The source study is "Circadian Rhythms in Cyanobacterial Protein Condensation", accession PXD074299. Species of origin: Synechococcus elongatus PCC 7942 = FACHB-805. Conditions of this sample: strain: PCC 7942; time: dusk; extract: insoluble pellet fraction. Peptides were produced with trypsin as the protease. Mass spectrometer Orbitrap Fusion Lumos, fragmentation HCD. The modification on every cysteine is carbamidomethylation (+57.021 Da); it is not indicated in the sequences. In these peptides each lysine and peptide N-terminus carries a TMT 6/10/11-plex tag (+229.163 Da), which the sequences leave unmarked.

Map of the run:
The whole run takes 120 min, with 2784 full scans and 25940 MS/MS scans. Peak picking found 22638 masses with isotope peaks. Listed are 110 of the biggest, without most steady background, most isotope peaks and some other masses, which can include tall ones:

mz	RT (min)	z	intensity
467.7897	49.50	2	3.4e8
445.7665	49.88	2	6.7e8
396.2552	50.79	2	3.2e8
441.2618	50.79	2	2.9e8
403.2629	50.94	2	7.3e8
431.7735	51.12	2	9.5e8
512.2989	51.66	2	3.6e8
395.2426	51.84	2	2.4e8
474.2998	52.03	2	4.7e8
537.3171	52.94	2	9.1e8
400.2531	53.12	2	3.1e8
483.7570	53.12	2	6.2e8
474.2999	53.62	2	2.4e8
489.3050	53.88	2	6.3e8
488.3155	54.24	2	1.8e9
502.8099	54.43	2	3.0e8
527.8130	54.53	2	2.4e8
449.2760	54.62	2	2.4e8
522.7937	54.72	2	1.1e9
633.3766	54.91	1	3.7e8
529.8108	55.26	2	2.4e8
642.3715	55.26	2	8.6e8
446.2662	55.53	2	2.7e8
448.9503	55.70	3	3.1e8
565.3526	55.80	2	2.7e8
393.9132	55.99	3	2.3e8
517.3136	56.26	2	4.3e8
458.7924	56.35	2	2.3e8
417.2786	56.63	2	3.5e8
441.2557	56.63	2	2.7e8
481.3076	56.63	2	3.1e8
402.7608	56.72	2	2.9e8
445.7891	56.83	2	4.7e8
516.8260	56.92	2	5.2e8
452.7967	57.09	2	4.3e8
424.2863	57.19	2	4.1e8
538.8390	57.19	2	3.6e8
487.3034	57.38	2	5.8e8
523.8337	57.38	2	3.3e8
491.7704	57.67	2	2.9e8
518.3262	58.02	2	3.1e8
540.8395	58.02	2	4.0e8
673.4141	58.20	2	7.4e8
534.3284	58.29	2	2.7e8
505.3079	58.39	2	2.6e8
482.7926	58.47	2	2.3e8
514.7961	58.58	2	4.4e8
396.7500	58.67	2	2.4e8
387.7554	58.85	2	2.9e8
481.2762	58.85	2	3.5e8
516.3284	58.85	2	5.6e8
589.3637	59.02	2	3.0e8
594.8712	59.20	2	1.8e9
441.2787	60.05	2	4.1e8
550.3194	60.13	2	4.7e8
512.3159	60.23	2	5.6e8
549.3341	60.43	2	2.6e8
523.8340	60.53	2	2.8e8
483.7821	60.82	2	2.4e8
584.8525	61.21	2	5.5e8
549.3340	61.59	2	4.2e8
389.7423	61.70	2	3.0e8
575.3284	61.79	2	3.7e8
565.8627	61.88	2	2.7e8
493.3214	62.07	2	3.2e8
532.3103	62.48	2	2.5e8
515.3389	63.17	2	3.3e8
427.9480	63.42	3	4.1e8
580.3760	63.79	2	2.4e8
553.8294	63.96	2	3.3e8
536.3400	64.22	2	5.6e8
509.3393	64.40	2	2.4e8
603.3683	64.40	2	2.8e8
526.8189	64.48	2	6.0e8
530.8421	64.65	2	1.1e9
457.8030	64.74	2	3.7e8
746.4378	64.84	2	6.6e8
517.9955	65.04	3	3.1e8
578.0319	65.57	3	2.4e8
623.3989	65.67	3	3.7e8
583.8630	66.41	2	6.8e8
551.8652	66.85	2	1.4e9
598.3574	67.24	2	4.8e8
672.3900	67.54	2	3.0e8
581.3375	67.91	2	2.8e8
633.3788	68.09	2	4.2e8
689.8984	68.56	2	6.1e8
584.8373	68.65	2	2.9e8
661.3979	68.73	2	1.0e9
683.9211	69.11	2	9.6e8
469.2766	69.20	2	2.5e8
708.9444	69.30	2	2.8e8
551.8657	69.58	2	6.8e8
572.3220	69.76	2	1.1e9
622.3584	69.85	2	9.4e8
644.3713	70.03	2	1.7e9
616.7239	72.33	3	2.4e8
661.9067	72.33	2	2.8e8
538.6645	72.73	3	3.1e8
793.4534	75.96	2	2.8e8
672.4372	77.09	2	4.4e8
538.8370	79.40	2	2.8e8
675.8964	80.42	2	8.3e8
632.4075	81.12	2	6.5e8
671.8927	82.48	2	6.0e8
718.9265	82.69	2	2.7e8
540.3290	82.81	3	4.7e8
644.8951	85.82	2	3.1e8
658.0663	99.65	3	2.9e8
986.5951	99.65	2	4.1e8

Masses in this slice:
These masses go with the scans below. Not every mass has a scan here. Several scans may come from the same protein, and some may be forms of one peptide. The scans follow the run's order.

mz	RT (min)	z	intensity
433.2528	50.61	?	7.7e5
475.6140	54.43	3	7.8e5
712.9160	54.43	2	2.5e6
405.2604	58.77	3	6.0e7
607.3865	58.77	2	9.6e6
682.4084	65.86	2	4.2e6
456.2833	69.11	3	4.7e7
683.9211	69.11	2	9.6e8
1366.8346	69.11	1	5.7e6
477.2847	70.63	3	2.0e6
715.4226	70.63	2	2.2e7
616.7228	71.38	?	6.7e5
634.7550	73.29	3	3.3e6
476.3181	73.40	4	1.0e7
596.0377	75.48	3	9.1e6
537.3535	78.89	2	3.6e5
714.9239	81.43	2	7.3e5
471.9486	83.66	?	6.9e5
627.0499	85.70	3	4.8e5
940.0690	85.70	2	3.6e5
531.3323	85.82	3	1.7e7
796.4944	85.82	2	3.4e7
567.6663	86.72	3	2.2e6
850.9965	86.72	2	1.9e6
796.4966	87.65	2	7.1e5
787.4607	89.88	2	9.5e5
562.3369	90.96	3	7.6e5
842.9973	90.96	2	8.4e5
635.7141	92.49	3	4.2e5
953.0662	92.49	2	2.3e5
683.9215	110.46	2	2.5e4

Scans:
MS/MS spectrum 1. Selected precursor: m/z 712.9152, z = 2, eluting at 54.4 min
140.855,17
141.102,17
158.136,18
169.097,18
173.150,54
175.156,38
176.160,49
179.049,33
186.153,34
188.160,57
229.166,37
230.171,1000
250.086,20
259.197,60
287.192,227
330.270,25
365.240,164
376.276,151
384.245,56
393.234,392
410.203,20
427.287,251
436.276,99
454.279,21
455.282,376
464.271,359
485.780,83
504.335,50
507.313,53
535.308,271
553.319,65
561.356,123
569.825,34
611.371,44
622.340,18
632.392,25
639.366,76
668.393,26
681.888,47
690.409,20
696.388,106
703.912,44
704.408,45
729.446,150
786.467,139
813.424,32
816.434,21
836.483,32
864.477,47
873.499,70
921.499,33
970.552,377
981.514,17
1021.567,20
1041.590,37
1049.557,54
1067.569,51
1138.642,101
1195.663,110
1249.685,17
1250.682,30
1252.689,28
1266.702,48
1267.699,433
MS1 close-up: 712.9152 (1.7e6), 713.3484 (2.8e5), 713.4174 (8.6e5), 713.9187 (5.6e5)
Ranking:
1. GPAPSGPAGQK, probability 0.99
From: Oxygen-dependent coproporphyrinogen-III oxidase (hemF, Q5N3S5)
Fragment annotation:
376.28	y1+
504.34	y2+
561.36	y3+
632.39	y4+
729.45	y5+
786.47	y6+
873.50	y7+
970.55	y8+
485.78	y8++
1041.59	y9+
1138.64	y10+
569.83	y10++
287.19	b1+
384.25	b2+
455.28	b3+
639.37	b5+
696.39	b6+
864.48	b8+
921.50	b9+
1049.56	b10+
259.20	a1+
427.29	a3+
611.37	a5+
668.39	a6+
836.48	a8+
1021.57	a10+
703.91	prec-H2O++
704.41	prec-NH3++
141.10	int. PA-CO
169.10	int. PA
410.20	int. PAPSG
230.17	tag ion

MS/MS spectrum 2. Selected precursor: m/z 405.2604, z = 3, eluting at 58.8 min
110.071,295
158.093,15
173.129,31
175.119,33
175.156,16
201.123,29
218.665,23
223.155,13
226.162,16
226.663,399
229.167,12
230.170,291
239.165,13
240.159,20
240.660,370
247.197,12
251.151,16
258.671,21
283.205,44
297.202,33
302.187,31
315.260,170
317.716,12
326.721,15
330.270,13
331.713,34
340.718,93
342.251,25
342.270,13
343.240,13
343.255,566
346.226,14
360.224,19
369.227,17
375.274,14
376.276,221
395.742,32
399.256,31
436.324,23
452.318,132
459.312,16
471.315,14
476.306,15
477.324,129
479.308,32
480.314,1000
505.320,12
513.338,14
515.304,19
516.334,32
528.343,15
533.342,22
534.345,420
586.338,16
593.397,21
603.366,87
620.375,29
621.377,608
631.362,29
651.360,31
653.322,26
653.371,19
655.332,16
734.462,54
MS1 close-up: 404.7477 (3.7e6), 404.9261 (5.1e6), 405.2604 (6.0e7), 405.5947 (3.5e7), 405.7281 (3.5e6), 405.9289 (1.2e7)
Ranking:
1. IHLSGTK, probability 0.99
From: Sulfate adenylyltransferase (sat, Q31RJ2)
Fragment annotation:
376.28	y1+
477.32	y2+
239.17	y2++
534.35	y3+
621.38	y4+
734.46	y5+
343.26	b1+
480.31	b2+
240.66	b2++
593.40	b3+
297.20	b3++
340.72	b4++
369.23	b5++
459.31	y2-H2O+
516.33	y3-H2O+
258.67	y3-H2O++
603.37	y4-H2O+
302.19	y4-H2O++
331.71	b4-H2O++
360.22	b5-H2O++
315.26	a1+
452.32	a2+
399.26	prec-H2O+++
173.13	int. LS-CO
201.12	int. LS
223.16	int. HL-CO
251.15	int. HL
110.07	immonium H
230.17	tag ion

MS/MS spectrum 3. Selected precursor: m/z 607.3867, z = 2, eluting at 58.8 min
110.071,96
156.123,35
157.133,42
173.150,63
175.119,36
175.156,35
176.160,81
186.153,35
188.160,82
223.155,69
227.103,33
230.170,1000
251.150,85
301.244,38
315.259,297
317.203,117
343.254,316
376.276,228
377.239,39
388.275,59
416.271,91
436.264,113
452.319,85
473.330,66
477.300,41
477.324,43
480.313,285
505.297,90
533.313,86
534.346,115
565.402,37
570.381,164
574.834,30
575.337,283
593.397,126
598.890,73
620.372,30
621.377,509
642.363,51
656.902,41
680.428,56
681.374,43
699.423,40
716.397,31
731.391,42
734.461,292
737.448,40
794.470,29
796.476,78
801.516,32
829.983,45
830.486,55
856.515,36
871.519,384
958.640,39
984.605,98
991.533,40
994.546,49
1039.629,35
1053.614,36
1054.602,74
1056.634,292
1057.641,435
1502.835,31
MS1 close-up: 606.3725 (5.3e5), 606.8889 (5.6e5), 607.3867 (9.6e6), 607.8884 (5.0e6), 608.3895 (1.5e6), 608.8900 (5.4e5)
The same neutral mass as scan 2, at another charge and at about the same time. The peaks in common include scan 2's b1+, b2+, b3+, y1+, y2+, y3+, y4+ and y5+.
Ranking:
1. IHLSGTK, probability 0.99
From: Sulfate adenylyltransferase (sat, Q31RJ2)
Fragment annotation:
376.28	y1+
477.32	y2+
534.35	y3+
621.38	y4+
734.46	y5+
871.52	y6+
436.26	y6++
343.25	b1+
480.31	b2+
593.40	b3+
680.43	b4+
737.45	b5+
315.26	a1+
452.32	a2+
565.40	a3+
223.16	int. HL-CO
251.15	int. HL
110.07	immonium H
230.17	tag ion

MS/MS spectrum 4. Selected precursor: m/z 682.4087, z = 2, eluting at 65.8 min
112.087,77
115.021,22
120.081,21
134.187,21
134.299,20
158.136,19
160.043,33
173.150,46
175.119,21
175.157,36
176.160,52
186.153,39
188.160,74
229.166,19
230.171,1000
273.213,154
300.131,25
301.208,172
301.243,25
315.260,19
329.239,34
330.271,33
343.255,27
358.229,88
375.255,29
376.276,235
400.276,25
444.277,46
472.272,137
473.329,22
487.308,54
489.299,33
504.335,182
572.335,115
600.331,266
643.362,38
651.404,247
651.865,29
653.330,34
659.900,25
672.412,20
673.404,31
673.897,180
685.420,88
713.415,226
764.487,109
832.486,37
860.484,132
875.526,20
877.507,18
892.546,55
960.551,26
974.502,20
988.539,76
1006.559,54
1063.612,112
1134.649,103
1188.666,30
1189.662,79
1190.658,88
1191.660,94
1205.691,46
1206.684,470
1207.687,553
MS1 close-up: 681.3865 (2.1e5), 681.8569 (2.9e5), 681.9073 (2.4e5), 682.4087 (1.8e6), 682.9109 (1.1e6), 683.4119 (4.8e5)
Ranking:
1. AGNQLFQK, probability 0.99
From: Allophycocyanin alpha chain (apcA, P06112)
Fragment annotation:
376.28	y1+
504.34	y2+
651.40	y3+
764.49	y4+
892.55	y5+
1063.61	y7+
301.21	b1+
358.23	b2+
472.27	b3+
600.33	b4+
713.42	b5+
860.48	b6+
988.54	b7+
487.31	y2-NH3+
875.53	y5-NH3+
273.21	a1+
444.28	a3+
572.34	a4+
685.42	a5+
832.49	a6+
960.55	a7+
673.40	prec-H2O++
673.90	prec-NH3++
300.13	int. GNQ
120.08	immonium F
230.17	tag ion

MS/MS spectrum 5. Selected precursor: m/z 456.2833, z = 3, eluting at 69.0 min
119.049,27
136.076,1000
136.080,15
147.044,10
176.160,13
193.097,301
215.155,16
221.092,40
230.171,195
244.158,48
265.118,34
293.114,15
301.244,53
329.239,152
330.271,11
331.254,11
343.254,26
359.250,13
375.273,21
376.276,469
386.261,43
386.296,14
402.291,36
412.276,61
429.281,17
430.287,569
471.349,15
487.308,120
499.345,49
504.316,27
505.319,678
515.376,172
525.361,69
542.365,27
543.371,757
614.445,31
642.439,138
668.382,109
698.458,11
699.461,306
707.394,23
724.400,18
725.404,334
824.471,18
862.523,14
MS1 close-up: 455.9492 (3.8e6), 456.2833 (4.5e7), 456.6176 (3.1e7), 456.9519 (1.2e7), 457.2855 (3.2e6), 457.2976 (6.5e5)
Ranking:
1. VTLVGYEK, probability 0.99
From: Carboxysome shell protein CcmK2 (ccmK2, Q03511)
Fragment annotation:
376.28	y1+
505.32	y2+
668.38	y3+
725.40	y4+
824.47	y5+
329.24	b1+
430.29	b2+
543.37	b3+
642.44	b4+
699.46	b5+
862.52	b6+
359.25	y1-NH3+
487.31	y2-H2O+
244.16	y2-H2O++
707.39	y4-H2O+
412.28	b2-H2O+
525.36	b3-H2O+
301.24	a1+
402.29	a2+
515.38	a3+
614.45	a4+
193.10	int. GY-CO
221.09	int. GY
265.12	int. YE-CO
293.11	int. YE
136.08	immonium Y
230.17	tag ion

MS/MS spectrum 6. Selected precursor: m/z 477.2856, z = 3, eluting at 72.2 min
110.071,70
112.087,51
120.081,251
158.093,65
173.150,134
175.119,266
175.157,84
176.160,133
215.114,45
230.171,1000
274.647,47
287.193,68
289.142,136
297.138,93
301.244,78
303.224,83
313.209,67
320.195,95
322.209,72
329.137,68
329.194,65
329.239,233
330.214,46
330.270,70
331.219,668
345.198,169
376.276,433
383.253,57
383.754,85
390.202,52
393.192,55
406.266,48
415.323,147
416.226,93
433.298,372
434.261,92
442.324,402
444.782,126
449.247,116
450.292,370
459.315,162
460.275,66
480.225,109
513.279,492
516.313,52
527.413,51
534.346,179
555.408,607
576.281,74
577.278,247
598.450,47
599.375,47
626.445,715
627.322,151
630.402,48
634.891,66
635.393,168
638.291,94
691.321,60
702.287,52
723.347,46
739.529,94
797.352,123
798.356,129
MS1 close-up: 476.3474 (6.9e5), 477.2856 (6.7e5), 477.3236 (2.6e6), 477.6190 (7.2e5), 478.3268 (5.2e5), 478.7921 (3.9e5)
Ranking:
1. VILAINPSAM[Oxidation]R, probability 0.99
From: Sulfate adenylyltransferase (sat, Q31RJ2)
Fragment annotation:
175.12	y1+
393.19	y3+
480.23	y4+
577.28	y5+
289.14	y5++
691.32	y6+
329.24	b1+
442.32	b2+
555.41	b3+
626.45	b4+
739.53	b5+
158.09	y1-NH3+
329.19	y3-CH4SO+
416.23	y4-CH4SO+
513.28	y5-CH4SO+
627.32	y6-CH4SO+
301.24	a1+
527.41	a3+
598.45	a4+
112.09	immonium R-NH3
230.17	tag ion

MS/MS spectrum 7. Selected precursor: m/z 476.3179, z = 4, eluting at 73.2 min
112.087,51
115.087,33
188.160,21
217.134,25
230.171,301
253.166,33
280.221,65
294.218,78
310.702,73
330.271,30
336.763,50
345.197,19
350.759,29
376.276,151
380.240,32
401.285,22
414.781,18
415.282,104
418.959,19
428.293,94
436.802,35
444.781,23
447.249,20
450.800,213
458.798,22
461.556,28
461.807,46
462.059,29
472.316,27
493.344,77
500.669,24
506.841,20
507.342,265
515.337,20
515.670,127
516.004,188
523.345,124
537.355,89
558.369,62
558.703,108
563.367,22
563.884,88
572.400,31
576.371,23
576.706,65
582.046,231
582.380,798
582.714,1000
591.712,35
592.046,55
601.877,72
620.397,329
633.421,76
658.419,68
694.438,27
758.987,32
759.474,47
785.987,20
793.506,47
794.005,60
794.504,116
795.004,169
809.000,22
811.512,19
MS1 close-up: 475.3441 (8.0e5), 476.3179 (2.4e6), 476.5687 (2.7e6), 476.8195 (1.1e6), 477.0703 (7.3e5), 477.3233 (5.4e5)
Ranking:
1. KIEAIIRPFK, probability 0.99
From: Nitrogen regulatory protein P-II (glnB, P0A3F4)
Fragment annotation:
376.28	y1+
523.35	y2+
620.40	y3+
310.70	y3++
537.36	y7++
601.88	y8++
658.42	y9++
294.22	b1++
350.76	b2++
415.28	b3++
450.80	b4++
507.34	b5++
563.88	b6++
428.29	b7+++
759.47	y4-NH3+
380.24	y4-NH3++
633.42	b7-NH3++
112.09	immonium R-NH3
230.17	tag ion

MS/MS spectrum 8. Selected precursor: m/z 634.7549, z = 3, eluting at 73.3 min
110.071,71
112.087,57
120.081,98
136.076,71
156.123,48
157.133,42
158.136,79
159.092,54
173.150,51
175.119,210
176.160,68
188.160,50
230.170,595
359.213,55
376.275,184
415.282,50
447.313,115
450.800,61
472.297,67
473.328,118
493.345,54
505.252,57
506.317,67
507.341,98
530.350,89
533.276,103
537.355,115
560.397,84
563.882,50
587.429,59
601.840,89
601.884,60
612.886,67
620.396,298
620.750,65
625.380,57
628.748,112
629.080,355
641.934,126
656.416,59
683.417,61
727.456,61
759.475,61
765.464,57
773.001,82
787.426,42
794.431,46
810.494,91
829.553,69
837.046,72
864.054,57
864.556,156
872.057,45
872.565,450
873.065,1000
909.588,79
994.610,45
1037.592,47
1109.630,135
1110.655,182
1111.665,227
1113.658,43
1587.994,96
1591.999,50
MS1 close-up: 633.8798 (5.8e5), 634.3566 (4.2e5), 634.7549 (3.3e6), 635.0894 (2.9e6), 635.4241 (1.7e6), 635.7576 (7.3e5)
Same neutral mass as scan 7, in a different charge state and at about the same time. The peaks in common include that scan's b3++, b4++, b5++, b6++, y1+, y3+ and y7++.
Ranking:
1. KIEAIIRPFK, probability 0.99
From: Nitrogen regulatory protein P-II (glnB, P0A3F4)
Fragment annotation:
376.28	y1+
620.40	y3+
537.36	y7++
587.43	b1+
829.55	b3+
415.28	b3++
450.80	b4++
507.34	b5++
563.88	b6++
641.93	b7++
506.32	y2-NH3+
759.48	y4-NH3+
628.75	prec-H2O+++
629.08	prec-NH3+++
112.09	immonium R-NH3
120.08	immonium F
230.17	tag ion

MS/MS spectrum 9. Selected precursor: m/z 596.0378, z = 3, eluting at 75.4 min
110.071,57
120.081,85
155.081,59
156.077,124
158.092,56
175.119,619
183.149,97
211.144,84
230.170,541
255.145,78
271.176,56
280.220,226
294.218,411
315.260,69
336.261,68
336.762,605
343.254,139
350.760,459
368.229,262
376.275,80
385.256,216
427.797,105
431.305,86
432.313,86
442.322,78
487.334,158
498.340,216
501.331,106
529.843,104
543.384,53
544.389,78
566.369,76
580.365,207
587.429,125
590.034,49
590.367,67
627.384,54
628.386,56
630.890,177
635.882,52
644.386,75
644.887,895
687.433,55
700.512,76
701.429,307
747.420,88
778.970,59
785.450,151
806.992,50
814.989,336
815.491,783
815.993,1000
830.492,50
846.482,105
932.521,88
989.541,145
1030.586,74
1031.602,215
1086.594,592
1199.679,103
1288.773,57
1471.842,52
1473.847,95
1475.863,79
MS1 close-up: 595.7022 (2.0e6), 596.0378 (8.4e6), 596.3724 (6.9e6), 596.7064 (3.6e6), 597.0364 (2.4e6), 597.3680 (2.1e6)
Ranking:
1. KLPGFGTEIPLR, probability 0.99
From: 2,3-bisphosphoglycerate-independent phosphoglycerate mutase (gpmI, Q31R18)
Fragment annotation:
175.12	y1+
385.26	y3+
498.34	y4+
627.38	y5+
785.45	y7+
932.52	y8+
989.54	y9+
1086.59	y10+
1199.68	y11+
587.43	b1+
294.22	b1++
700.51	b2+
350.76	b2++
427.80	b4++
501.33	b5++
529.84	b6++
580.37	b7++
1288.77	b8+
644.89	b8++
701.43	b9++
158.09	y1-NH3+
271.18	y2-NH3+
368.23	y3-NH3+
635.88	b8-H2O++
590.03	prec-H2O+++
590.37	prec-NH3+++
155.08	int. PG
183.15	int. LP-CO
211.14	int. LP
120.08	immonium F
230.17	tag ion

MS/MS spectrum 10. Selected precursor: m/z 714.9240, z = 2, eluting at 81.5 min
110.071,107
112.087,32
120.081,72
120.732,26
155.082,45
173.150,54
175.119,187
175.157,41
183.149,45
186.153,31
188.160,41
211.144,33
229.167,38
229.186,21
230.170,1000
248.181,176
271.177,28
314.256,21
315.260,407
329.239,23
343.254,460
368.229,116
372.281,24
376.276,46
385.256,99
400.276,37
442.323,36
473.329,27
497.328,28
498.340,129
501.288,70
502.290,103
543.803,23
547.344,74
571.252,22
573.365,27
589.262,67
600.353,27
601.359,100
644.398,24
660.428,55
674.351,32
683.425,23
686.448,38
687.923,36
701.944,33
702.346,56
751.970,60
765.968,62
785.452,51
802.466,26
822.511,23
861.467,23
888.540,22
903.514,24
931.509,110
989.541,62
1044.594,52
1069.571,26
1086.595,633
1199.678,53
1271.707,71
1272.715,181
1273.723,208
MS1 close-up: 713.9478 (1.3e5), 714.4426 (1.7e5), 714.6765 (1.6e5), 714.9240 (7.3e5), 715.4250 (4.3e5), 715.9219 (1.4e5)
Compared with scan 9, this peptide measures about 357.26 Da lighter. Recurring here: scan 9's y1+, y3+, y4+, y7+, y9+ and y10+. Moved by the same mass: scan 9's b2+ to 343.25 (b1+ here), b8+ to 931.51 (b7+ here).
Ranking:
1. LPGFGTEIPLR, probability 0.99
From: 2,3-bisphosphoglycerate-independent phosphoglycerate mutase (gpmI, Q31R18)
Fragment annotation:
175.12	y1+
385.26	y3+
498.34	y4+
785.45	y7+
989.54	y9+
1086.60	y10+
543.80	y10++
343.25	b1+
497.33	b3+
644.40	b4+
802.47	b6+
931.51	b7+
1044.59	b8+
271.18	y2-NH3+
368.23	y3-NH3+
1069.57	y10-NH3+
315.26	a1+
903.51	a7+
155.08	int. PG
183.15	int. IP-CO
211.14	int. IP
589.26	int. PGFGTE
112.09	immonium R-NH3
120.08	immonium F
230.17	tag ion

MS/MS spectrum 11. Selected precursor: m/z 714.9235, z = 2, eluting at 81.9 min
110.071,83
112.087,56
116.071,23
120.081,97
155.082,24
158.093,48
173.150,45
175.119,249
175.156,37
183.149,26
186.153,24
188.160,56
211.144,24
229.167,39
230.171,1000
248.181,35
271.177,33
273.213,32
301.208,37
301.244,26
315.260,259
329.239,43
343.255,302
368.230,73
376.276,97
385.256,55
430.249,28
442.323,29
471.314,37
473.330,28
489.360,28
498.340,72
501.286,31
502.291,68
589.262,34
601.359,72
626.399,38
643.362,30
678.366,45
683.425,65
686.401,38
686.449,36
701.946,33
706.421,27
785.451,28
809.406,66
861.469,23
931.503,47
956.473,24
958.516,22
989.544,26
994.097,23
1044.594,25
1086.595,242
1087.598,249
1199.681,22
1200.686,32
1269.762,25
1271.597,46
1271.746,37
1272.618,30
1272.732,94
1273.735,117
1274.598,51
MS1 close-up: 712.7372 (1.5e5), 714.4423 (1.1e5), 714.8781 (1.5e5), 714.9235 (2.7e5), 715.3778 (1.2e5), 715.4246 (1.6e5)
Same precursor as scan 10 and at about the same time. Recurring here: that scan's b7+, b8+, y1+, y3+, y4+, y7+, y9+ and y10+.
Ranking:
1. LPGFGTEIPLR, probability 0.99
From: 2,3-bisphosphoglycerate-independent phosphoglycerate mutase (gpmI, Q31R18)
Fragment annotation:
175.12	y1+
385.26	y3+
498.34	y4+
785.45	y7+
989.54	y9+
1086.60	y10+
343.26	b1+
931.50	b7+
1044.59	b8+
158.09	y1-NH3+
271.18	y2-NH3+
368.23	y3-NH3+
315.26	a1+
589.26	int. PGFGTE
112.09	immonium R-NH3
120.08	immonium F
230.17	tag ion
1087.60	y10+ isotope

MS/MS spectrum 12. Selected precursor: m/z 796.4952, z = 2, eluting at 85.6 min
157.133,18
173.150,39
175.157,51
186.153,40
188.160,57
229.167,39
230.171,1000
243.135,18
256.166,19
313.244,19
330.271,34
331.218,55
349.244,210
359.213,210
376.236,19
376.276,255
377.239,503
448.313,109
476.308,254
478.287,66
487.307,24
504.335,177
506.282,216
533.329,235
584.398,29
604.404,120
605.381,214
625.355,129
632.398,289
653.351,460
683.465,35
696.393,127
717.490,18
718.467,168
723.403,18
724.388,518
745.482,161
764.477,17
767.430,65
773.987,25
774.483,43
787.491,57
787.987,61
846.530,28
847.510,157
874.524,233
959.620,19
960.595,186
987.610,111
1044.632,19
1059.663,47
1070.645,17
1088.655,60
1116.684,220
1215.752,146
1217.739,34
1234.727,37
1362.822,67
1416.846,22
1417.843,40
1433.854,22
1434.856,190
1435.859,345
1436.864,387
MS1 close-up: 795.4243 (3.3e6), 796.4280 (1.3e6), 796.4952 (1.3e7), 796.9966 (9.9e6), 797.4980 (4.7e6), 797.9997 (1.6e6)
Ranking:
1. FVGVLELTQK, probability 0.99
From: Sulfate adenylyltransferase (sat, Q31RJ2)
Fragment annotation:
376.28	y1+
504.34	y2+
605.38	y3+
718.47	y4+
847.51	y5+
960.60	y6+
1059.66	y7+
1116.68	y8+
1215.75	y9+
377.24	b1+
476.31	b2+
533.33	b3+
632.40	b4+
745.48	b5+
874.52	b6+
987.61	b7+
1088.66	b8+
487.31	y2-NH3+
1070.65	b8-H2O+
349.24	a1+
448.31	a2+
604.40	a4+
717.49	a5+
846.53	a6+
959.62	a7+
787.49	prec-H2O++
787.99	prec-NH3++
243.14	int. LE
256.17	int. VGV
230.17	tag ion

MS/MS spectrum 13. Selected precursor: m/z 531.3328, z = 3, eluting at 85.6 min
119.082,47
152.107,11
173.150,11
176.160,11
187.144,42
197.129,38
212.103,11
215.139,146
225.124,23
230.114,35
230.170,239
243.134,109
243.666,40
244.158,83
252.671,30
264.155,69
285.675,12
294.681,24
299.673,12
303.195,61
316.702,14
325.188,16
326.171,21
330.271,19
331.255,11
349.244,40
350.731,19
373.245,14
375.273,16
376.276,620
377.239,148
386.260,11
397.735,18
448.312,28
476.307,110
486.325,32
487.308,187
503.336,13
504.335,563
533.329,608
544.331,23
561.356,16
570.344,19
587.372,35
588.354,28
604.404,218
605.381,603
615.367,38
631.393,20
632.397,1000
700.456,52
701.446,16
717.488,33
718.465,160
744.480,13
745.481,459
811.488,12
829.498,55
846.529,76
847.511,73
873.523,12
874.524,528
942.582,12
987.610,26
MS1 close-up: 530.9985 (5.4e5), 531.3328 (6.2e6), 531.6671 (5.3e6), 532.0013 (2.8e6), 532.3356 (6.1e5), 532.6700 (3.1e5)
Same neutral mass as scan 12, at another charge and at about the same time. Recurring here: scan 12's b5+, b6+, b7+, y1+, y2+, y3+, y4+ and y5+.
Ranking:
1. FVGVLELTQK, probability 0.99
From: Sulfate adenylyltransferase (sat, Q31RJ2)
Fragment annotation:
376.28	y1+
504.34	y2+
252.67	y2++
605.38	y3+
303.20	y3++
718.47	y4+
847.51	y5+
377.24	b1+
476.31	b2+
533.33	b3+
632.40	b4+
745.48	b5+
874.52	b6+
987.61	b7+
486.33	y2-H2O+
487.31	y2-NH3+
244.16	y2-NH3++
587.37	y3-H2O+
588.35	y3-NH3+
294.68	y3-NH3++
700.46	y4-H2O+
701.45	y4-NH3+
350.73	y4-H2O++
829.50	y5-H2O+
942.58	y6-H2O+
349.24	a1+
448.31	a2+
604.40	a4+
717.49	a5+
846.53	a6+
187.14	int. LT-CO
197.13	int. LT-H2O
212.10	int. TQ-H2O
215.14	int. LT
225.12	int. LE-H2O
230.11	int. TQ
243.13	int. LE
230.17	tag ion

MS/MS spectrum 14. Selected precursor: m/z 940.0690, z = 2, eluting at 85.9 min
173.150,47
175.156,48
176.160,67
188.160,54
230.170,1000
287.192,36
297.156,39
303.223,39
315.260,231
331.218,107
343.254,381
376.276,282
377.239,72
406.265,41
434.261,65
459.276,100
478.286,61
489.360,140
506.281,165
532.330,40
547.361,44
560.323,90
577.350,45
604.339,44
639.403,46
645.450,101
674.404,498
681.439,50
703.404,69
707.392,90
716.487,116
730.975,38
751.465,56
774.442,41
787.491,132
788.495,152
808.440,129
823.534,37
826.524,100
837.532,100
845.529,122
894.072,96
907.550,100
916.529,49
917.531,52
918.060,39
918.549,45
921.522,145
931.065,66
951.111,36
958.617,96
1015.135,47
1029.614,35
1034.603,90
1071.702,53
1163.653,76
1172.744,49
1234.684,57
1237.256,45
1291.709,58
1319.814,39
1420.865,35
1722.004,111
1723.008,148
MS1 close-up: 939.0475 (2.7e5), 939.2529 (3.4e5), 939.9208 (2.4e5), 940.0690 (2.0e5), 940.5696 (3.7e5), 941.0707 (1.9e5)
Ranking:
1. TQTFTLIEAGVLK, probability 0.99
From: Modulator of DNA gyrase (Synpcc7942_1589, Q31MV0)
Fragment annotation:
376.28	y1+
489.36	y2+
645.45	y4+
716.49	y5+
845.53	y6+
958.62	y7+
1071.70	y8+
1172.74	y9+
1319.81	y10+
1420.87	y11+
331.22	b1+
459.28	b2+
560.32	b3+
707.39	b4+
808.44	b5+
921.52	b6+
1034.60	b7+
1163.65	b8+
1234.68	b9+
1291.71	b10+
303.22	a1+
532.33	a3+
931.07	prec-H2O++
230.17	tag ion

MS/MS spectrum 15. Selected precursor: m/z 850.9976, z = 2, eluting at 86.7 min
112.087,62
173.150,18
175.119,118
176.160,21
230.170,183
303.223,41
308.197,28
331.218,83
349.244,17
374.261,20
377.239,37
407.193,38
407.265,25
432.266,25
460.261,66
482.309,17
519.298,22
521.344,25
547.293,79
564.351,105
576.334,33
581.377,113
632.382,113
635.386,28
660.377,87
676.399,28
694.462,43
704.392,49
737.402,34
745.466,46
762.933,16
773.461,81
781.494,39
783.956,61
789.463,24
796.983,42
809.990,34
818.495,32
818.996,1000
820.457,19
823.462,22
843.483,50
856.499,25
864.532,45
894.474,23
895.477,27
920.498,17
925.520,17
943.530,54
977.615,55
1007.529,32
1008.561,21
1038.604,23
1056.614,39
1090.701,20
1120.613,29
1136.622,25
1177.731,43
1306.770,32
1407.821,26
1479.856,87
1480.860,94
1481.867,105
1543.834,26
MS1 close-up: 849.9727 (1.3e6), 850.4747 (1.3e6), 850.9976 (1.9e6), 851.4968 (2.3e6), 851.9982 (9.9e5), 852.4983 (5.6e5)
Ranking:
1. TESILM[Oxidation]SLPPLVR, probability 0.99
From: Oxygen-dependent coproporphyrinogen-III oxidase (hemF, Q5N3S5)
Fragment annotation:
175.12	y1+
581.38	y5+
694.46	y6+
781.49	y7+
331.22	b1+
460.26	b2+
547.29	b3+
660.38	b4+
773.46	b5+
920.50	b6+
1007.53	b7+
1120.61	b8+
564.35	y5-NH3+
864.53	y8-CH4SO+
977.62	y9-CH4SO+
1090.70	y10-CH4SO+
1177.73	y11-CH4SO+
1306.77	y12-CH4SO+
856.50	b6-CH4SO+
943.53	b7-CH4SO+
1056.61	b8-CH4SO+
303.22	a1+
432.27	a2+
519.30	a3+
632.38	a4+
745.47	a5+
819.00	prec-CH4SO++
308.20	int. LPP
407.27	int. PPLV
112.09	immonium R-NH3
230.17	tag ion

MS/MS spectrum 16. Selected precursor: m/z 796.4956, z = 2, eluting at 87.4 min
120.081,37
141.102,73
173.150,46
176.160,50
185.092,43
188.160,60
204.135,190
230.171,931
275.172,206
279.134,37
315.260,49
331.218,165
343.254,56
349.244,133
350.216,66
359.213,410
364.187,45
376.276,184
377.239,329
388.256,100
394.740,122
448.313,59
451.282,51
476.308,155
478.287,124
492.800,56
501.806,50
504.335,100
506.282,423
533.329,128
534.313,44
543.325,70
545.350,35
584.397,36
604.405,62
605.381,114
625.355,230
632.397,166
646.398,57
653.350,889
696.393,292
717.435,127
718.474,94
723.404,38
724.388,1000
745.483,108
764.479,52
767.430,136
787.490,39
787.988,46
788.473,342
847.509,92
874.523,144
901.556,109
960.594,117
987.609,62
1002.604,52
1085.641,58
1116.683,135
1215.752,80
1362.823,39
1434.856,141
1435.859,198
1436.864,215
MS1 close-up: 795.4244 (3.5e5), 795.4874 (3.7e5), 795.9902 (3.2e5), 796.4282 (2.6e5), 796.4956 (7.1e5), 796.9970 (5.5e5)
The same neutral mass as scan 13, at another charge, but 2 min later. Recurring here: scan 13's b4+, b5+, b6+, b7+, y1+, y2+, y3+ and y5+.
Ranking:
1. FVGVLELTQK, probability 0.99
From: Sulfate adenylyltransferase (sat, Q31RJ2)
Fragment annotation:
376.28	y1+
504.34	y2+
605.38	y3+
847.51	y5+
960.59	y6+
1116.68	y8+
1215.75	y9+
377.24	b1+
476.31	b2+
533.33	b3+
632.40	b4+
745.48	b5+
874.52	b6+
987.61	b7+
349.24	a1+
448.31	a2+
604.41	a4+
787.49	prec-H2O++
787.99	prec-NH3++
120.08	immonium F
230.17	tag ion

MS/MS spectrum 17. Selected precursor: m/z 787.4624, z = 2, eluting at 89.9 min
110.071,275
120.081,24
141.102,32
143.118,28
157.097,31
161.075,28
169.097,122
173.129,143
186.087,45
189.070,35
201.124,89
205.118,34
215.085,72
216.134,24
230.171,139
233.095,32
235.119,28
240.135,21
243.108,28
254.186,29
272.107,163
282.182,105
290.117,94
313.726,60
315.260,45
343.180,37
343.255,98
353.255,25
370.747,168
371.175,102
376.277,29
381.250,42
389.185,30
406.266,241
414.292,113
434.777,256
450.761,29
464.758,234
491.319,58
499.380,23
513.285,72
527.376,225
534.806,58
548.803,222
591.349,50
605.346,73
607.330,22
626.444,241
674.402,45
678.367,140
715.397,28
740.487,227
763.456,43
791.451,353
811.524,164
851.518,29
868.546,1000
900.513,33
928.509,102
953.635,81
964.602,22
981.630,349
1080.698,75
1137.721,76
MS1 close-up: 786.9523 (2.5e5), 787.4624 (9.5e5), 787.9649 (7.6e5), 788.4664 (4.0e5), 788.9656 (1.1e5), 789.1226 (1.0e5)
Ranking:
1. IALVNAGIVGMTVS, probability 0.99
From: Nitrogen regulatory protein P-II (glnB, P0A3F4)
Fragment annotation:
205.12	y2+
343.26	b1+
414.29	b2+
527.38	b3+
626.44	b4+
740.49	b5+
811.52	b6+
868.55	b7+
981.63	b8+
1080.70	b9+
1137.72	b10+
851.52	b7-NH3+
964.60	b8-NH3+
315.26	a1+
499.38	a3+
953.64	a8+
243.11	int. NAG
272.11	int. GMT-H2O
290.12	int. GMT
389.19	int. VGMT
230.17	tag ion

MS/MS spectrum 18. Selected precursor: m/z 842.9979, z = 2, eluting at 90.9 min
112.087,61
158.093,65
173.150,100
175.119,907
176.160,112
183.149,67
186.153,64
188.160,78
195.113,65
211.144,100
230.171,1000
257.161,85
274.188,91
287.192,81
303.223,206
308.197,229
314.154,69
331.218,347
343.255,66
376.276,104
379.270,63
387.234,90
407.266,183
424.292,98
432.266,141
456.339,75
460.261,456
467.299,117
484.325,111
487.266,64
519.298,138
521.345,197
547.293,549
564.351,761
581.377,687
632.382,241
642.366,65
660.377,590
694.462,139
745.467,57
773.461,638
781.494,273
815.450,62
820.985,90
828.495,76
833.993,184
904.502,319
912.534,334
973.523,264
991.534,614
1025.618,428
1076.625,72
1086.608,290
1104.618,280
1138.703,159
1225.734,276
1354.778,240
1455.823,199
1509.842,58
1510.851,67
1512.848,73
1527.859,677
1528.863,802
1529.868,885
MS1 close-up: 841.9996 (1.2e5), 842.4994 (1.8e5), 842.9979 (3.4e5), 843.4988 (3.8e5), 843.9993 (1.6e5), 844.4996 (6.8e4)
Compared with scan 15, this peptide measures about 16.00 Da lighter. Shared peaks include that scan's b2+, b3+, b4+, b5+, y1+, y5+, y6+ and y7+. Shifted by that mass: scan 15's b6+ to 904.50, b7+ to 991.53, b8+ to 1104.62.
Ranking:
1. TESILMSLPPLVR, probability 0.99
From: Oxygen-dependent coproporphyrinogen-III oxidase (hemF, Q5N3S5)
Fragment annotation:
175.12	y1+
274.19	y2+
484.33	y4+
581.38	y5+
694.46	y6+
781.49	y7+
912.53	y8+
1025.62	y9+
1138.70	y10+
1225.73	y11+
1354.78	y12+
331.22	b1+
460.26	b2+
547.29	b3+
660.38	b4+
773.46	b5+
904.50	b6+
991.53	b7+
1104.62	b8+
158.09	y1-NH3+
257.16	y2-NH3+
467.30	y4-NH3+
564.35	y5-NH3+
642.37	b4-H2O+
973.52	b7-H2O+
1086.61	b8-H2O+
303.22	a1+
432.27	a2+
519.30	a3+
632.38	a4+
745.47	a5+
1076.63	a8+
833.99	prec-H2O++
183.15	int. LP-CO
195.11	int. PP
211.14	int. LP
308.20	int. LPP
407.27	int. PPLV
112.09	immonium R-NH3
230.17	tag ion

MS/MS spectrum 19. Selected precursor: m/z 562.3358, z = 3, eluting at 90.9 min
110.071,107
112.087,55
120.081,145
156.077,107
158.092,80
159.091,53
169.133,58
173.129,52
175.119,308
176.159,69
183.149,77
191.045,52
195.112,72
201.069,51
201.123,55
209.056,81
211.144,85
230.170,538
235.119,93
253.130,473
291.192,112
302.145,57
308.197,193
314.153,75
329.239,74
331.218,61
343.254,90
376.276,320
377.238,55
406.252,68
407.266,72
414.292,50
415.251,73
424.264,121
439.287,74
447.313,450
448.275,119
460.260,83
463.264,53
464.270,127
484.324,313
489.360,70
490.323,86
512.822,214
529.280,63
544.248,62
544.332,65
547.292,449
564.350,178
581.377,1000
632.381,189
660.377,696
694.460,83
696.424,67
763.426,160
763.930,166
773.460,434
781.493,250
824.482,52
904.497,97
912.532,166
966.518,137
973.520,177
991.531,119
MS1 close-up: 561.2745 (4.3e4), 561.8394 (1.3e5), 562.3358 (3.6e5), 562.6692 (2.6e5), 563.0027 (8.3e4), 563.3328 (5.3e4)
Same neutral mass as scan 18, in a different charge state and at about the same time. Shared peaks include that scan's b6+, b7+, y1+, y4+, y5+, y6+, y7+ and y8+.
Ranking:
1. TESILMSLPPLVR, probability 0.99
From: Oxygen-dependent coproporphyrinogen-III oxidase (hemF, Q5N3S5)
Fragment annotation:
175.12	y1+
484.32	y4+
581.38	y5+
291.19	y5++
694.46	y6+
781.49	y7+
912.53	y8+
331.22	b1+
460.26	b2+
547.29	b3+
660.38	b4+
773.46	b5+
904.50	b6+
991.53	b7+
158.09	y1-NH3+
564.35	y5-NH3+
529.28	b3-H2O+
973.52	b7-H2O+
632.38	a4+
173.13	int. SI-CO
183.15	int. LP-CO
195.11	int. PP
201.12	int. SI
211.14	int. LP
308.20	int. LPP
407.27	int. PPLV
112.09	immonium R-NH3
230.17	tag ion

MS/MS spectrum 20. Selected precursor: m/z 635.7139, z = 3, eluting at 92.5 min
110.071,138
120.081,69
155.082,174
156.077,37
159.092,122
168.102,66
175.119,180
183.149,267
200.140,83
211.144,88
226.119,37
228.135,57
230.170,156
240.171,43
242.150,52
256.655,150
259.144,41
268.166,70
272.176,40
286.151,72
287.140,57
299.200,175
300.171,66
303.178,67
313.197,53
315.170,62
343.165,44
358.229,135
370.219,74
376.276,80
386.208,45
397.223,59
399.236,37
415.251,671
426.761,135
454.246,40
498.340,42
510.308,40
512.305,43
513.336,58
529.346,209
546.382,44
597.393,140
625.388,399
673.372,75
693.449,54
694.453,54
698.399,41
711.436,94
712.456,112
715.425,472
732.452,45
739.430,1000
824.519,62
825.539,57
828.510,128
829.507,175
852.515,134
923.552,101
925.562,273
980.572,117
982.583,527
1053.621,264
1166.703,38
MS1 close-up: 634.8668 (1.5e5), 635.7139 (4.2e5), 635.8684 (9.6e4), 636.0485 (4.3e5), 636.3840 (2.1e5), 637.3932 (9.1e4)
Ranking:
1. QGPINLAGPIWLLQR, probability 0.99
From: Sulfate adenylyltransferase (sat, Q31RJ2)
Fragment annotation:
175.12	y1+
303.18	y2+
529.35	y4+
715.43	y5+
828.51	y6+
925.56	y7+
982.58	y8+
1053.62	y9+
1166.70	y10+
358.23	b1+
415.25	b2+
512.31	b3+
625.39	b4+
739.43	b5+
852.52	b6+
923.55	b7+
980.57	b8+
286.15	y2-NH3+
399.24	y3-NH3+
698.40	y5-NH3+
597.39	a4+
711.44	a5+
824.52	a6+
155.08	int. GP
183.15	int. PI-CO
200.14	int. IN-CO
211.14	int. PI
226.12	int. AGP
228.14	int. IN
242.15	int. LQ
268.17	int. GPI
272.18	int. IW-CO
300.17	int. IW
397.22	int. PIW
454.25	int. GPIW
510.31	int. PIWL
159.09	immonium W
230.17	tag ion

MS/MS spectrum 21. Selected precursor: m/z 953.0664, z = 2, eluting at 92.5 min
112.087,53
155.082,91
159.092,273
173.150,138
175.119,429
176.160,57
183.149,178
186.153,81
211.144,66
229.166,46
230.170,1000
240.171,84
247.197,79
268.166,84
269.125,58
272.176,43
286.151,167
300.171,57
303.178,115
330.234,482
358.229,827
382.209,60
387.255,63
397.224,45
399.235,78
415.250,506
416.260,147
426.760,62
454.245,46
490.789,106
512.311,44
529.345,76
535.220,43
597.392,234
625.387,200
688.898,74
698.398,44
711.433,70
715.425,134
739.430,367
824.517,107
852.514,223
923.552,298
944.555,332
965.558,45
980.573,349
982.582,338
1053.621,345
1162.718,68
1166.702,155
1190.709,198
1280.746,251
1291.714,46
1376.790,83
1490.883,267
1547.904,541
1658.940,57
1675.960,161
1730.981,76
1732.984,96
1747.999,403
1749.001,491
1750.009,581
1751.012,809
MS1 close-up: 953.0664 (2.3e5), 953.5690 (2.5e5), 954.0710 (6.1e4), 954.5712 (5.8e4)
The same neutral mass as scan 20, in a different charge state and at about the same time. The peaks in common include scan 20's b8+, y1+, y2+, y4+, y5+, y8+, y9+ and y10+.
Ranking:
1. QGPINLAGPIWLLQR, probability 0.99
From: Sulfate adenylyltransferase (sat, Q31RJ2)
Fragment annotation:
175.12	y1+
303.18	y2+
416.26	y3+
529.35	y4+
715.43	y5+
982.58	y8+
1053.62	y9+
1166.70	y10+
1280.75	y11+
1490.88	y13+
1547.90	y14+
358.23	b1+
415.25	b2+
625.39	b4+
739.43	b5+
852.51	b6+
923.55	b7+
980.57	b8+
1190.71	b10+
1376.79	b11+
286.15	y2-NH3+
399.24	y3-NH3+
698.40	y5-NH3+
965.56	y8-NH3+
330.23	a1+
387.26	a2+
597.39	a4+
711.43	a5+
824.52	a6+
1162.72	a10+
944.56	prec-NH3++
155.08	int. GP
183.15	int. PI-CO
211.14	int. PI
268.17	int. GPI
272.18	int. IW-CO
300.17	int. IW
382.21	int. GPIN
397.22	int. PIW
454.25	int. GPIW
112.09	immonium R-NH3
159.09	immonium W
230.17	tag ion

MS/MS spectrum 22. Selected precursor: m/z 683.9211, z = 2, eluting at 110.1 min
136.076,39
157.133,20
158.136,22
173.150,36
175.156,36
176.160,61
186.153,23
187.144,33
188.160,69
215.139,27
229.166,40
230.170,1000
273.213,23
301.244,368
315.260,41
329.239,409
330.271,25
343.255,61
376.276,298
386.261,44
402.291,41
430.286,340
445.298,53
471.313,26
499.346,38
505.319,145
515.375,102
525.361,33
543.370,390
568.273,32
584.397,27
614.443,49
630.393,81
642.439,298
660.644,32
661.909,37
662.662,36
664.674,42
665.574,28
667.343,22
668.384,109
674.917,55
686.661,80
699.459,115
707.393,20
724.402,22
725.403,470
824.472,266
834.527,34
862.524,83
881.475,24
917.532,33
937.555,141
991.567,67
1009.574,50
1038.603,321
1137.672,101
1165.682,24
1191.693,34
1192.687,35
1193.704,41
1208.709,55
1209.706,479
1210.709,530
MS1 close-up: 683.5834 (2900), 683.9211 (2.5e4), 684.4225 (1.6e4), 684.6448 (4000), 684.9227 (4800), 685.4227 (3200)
The same neutral mass as scan 5, at another charge, but 41 min later. The peaks in common include scan 5's b4+, b5+, b6+, y1+, y2+, y3+, y4+ and y5+.
Ranking:
1. VTLVGYEK, probability 0.99
From: Carboxysome shell protein CcmK2 (ccmK2, Q03511)
Fragment annotation:
376.28	y1+
505.32	y2+
668.38	y3+
725.40	y4+
824.47	y5+
937.56	y6+
1038.60	y7+
329.24	b1+
430.29	b2+
543.37	b3+
642.44	b4+
699.46	b5+
862.52	b6+
991.57	b7+
707.39	y4-H2O+
525.36	b3-H2O+
301.24	a1+
402.29	a2+
515.38	a3+
614.44	a4+
834.53	a6+
674.92	prec-H2O++
187.14	int. TL-CO
215.14	int. TL
136.08	immonium Y
230.17	tag ion

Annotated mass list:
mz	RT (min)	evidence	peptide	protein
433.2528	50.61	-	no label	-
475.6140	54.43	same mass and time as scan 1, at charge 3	GPAPSGPAGQK	hemF
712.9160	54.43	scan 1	GPAPSGPAGQK	hemF
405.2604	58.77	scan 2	IHLSGTK	sat
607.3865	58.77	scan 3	IHLSGTK	sat
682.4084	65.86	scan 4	AGNQLFQK	apcA
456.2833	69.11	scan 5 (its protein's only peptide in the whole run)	VTLVGYEK	ccmK2 (rests on one peptide)
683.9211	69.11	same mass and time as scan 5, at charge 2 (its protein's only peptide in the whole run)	VTLVGYEK	ccmK2 (rests on one peptide)
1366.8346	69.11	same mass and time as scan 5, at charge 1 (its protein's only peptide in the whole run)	VTLVGYEK	ccmK2 (rests on one peptide)
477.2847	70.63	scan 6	VILAINPSAM[Oxidation]R	sat
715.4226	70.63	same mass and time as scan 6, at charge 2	VILAINPSAM[Oxidation]R	sat
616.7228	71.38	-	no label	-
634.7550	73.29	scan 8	KIEAIIRPFK	glnB
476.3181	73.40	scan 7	KIEAIIRPFK	glnB
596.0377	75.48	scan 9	KLPGFGTEIPLR	gpmI
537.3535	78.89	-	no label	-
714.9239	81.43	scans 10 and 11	LPGFGTEIPLR	gpmI
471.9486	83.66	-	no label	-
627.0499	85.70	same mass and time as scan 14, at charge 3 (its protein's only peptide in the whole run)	TQTFTLIEAGVLK	Modulator of DNA gyrase (Q31MV0) (rests on one peptide)
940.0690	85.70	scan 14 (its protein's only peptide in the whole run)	TQTFTLIEAGVLK	Modulator of DNA gyrase (Q31MV0) (rests on one peptide)
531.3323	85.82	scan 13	FVGVLELTQK	sat
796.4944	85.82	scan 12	FVGVLELTQK	sat
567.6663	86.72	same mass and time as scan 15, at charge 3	TESILM[Oxidation]SLPPLVR	hemF
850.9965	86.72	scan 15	TESILM[Oxidation]SLPPLVR	hemF
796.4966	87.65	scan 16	FVGVLELTQK	sat
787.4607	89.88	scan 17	IALVNAGIVGMTVS	glnB
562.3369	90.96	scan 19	TESILMSLPPLVR	hemF
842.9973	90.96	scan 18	TESILMSLPPLVR	hemF
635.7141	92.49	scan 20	QGPINLAGPIWLLQR	sat
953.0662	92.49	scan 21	QGPINLAGPIWLLQR	sat
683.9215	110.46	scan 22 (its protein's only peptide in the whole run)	VTLVGYEK	ccmK2 (rests on one peptide)

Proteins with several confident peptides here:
- Scans 1, 15, 18 and 19: 2 peptides of Oxygen-dependent coproporphyrinogen-III oxidase (hemF, Q5N3S5). These scans cover residues 210-220 and 298-310 of its 342 residues.
- Scans 2, 3, 6, 12, 13, 16, 20 and 21: 4 peptides of Sulfate adenylyltransferase (sat, Q31RJ2). These scans cover residues 114-123, 152-166, 257-267 and 352-358 of its 395 residues.
- Scans 7, 8 and 17: 2 peptides of Nitrogen regulatory protein P-II (glnB, P0A3F4). These scans cover residues 3-12 and 18-31 of its 112 residues.
- Scans 9, 10 and 11: 2 peptides of 2,3-bisphosphoglycerate-independent phosphoglycerate mutase (gpmI, Q31R18). These scans cover residues 473-484 of its 532 residues.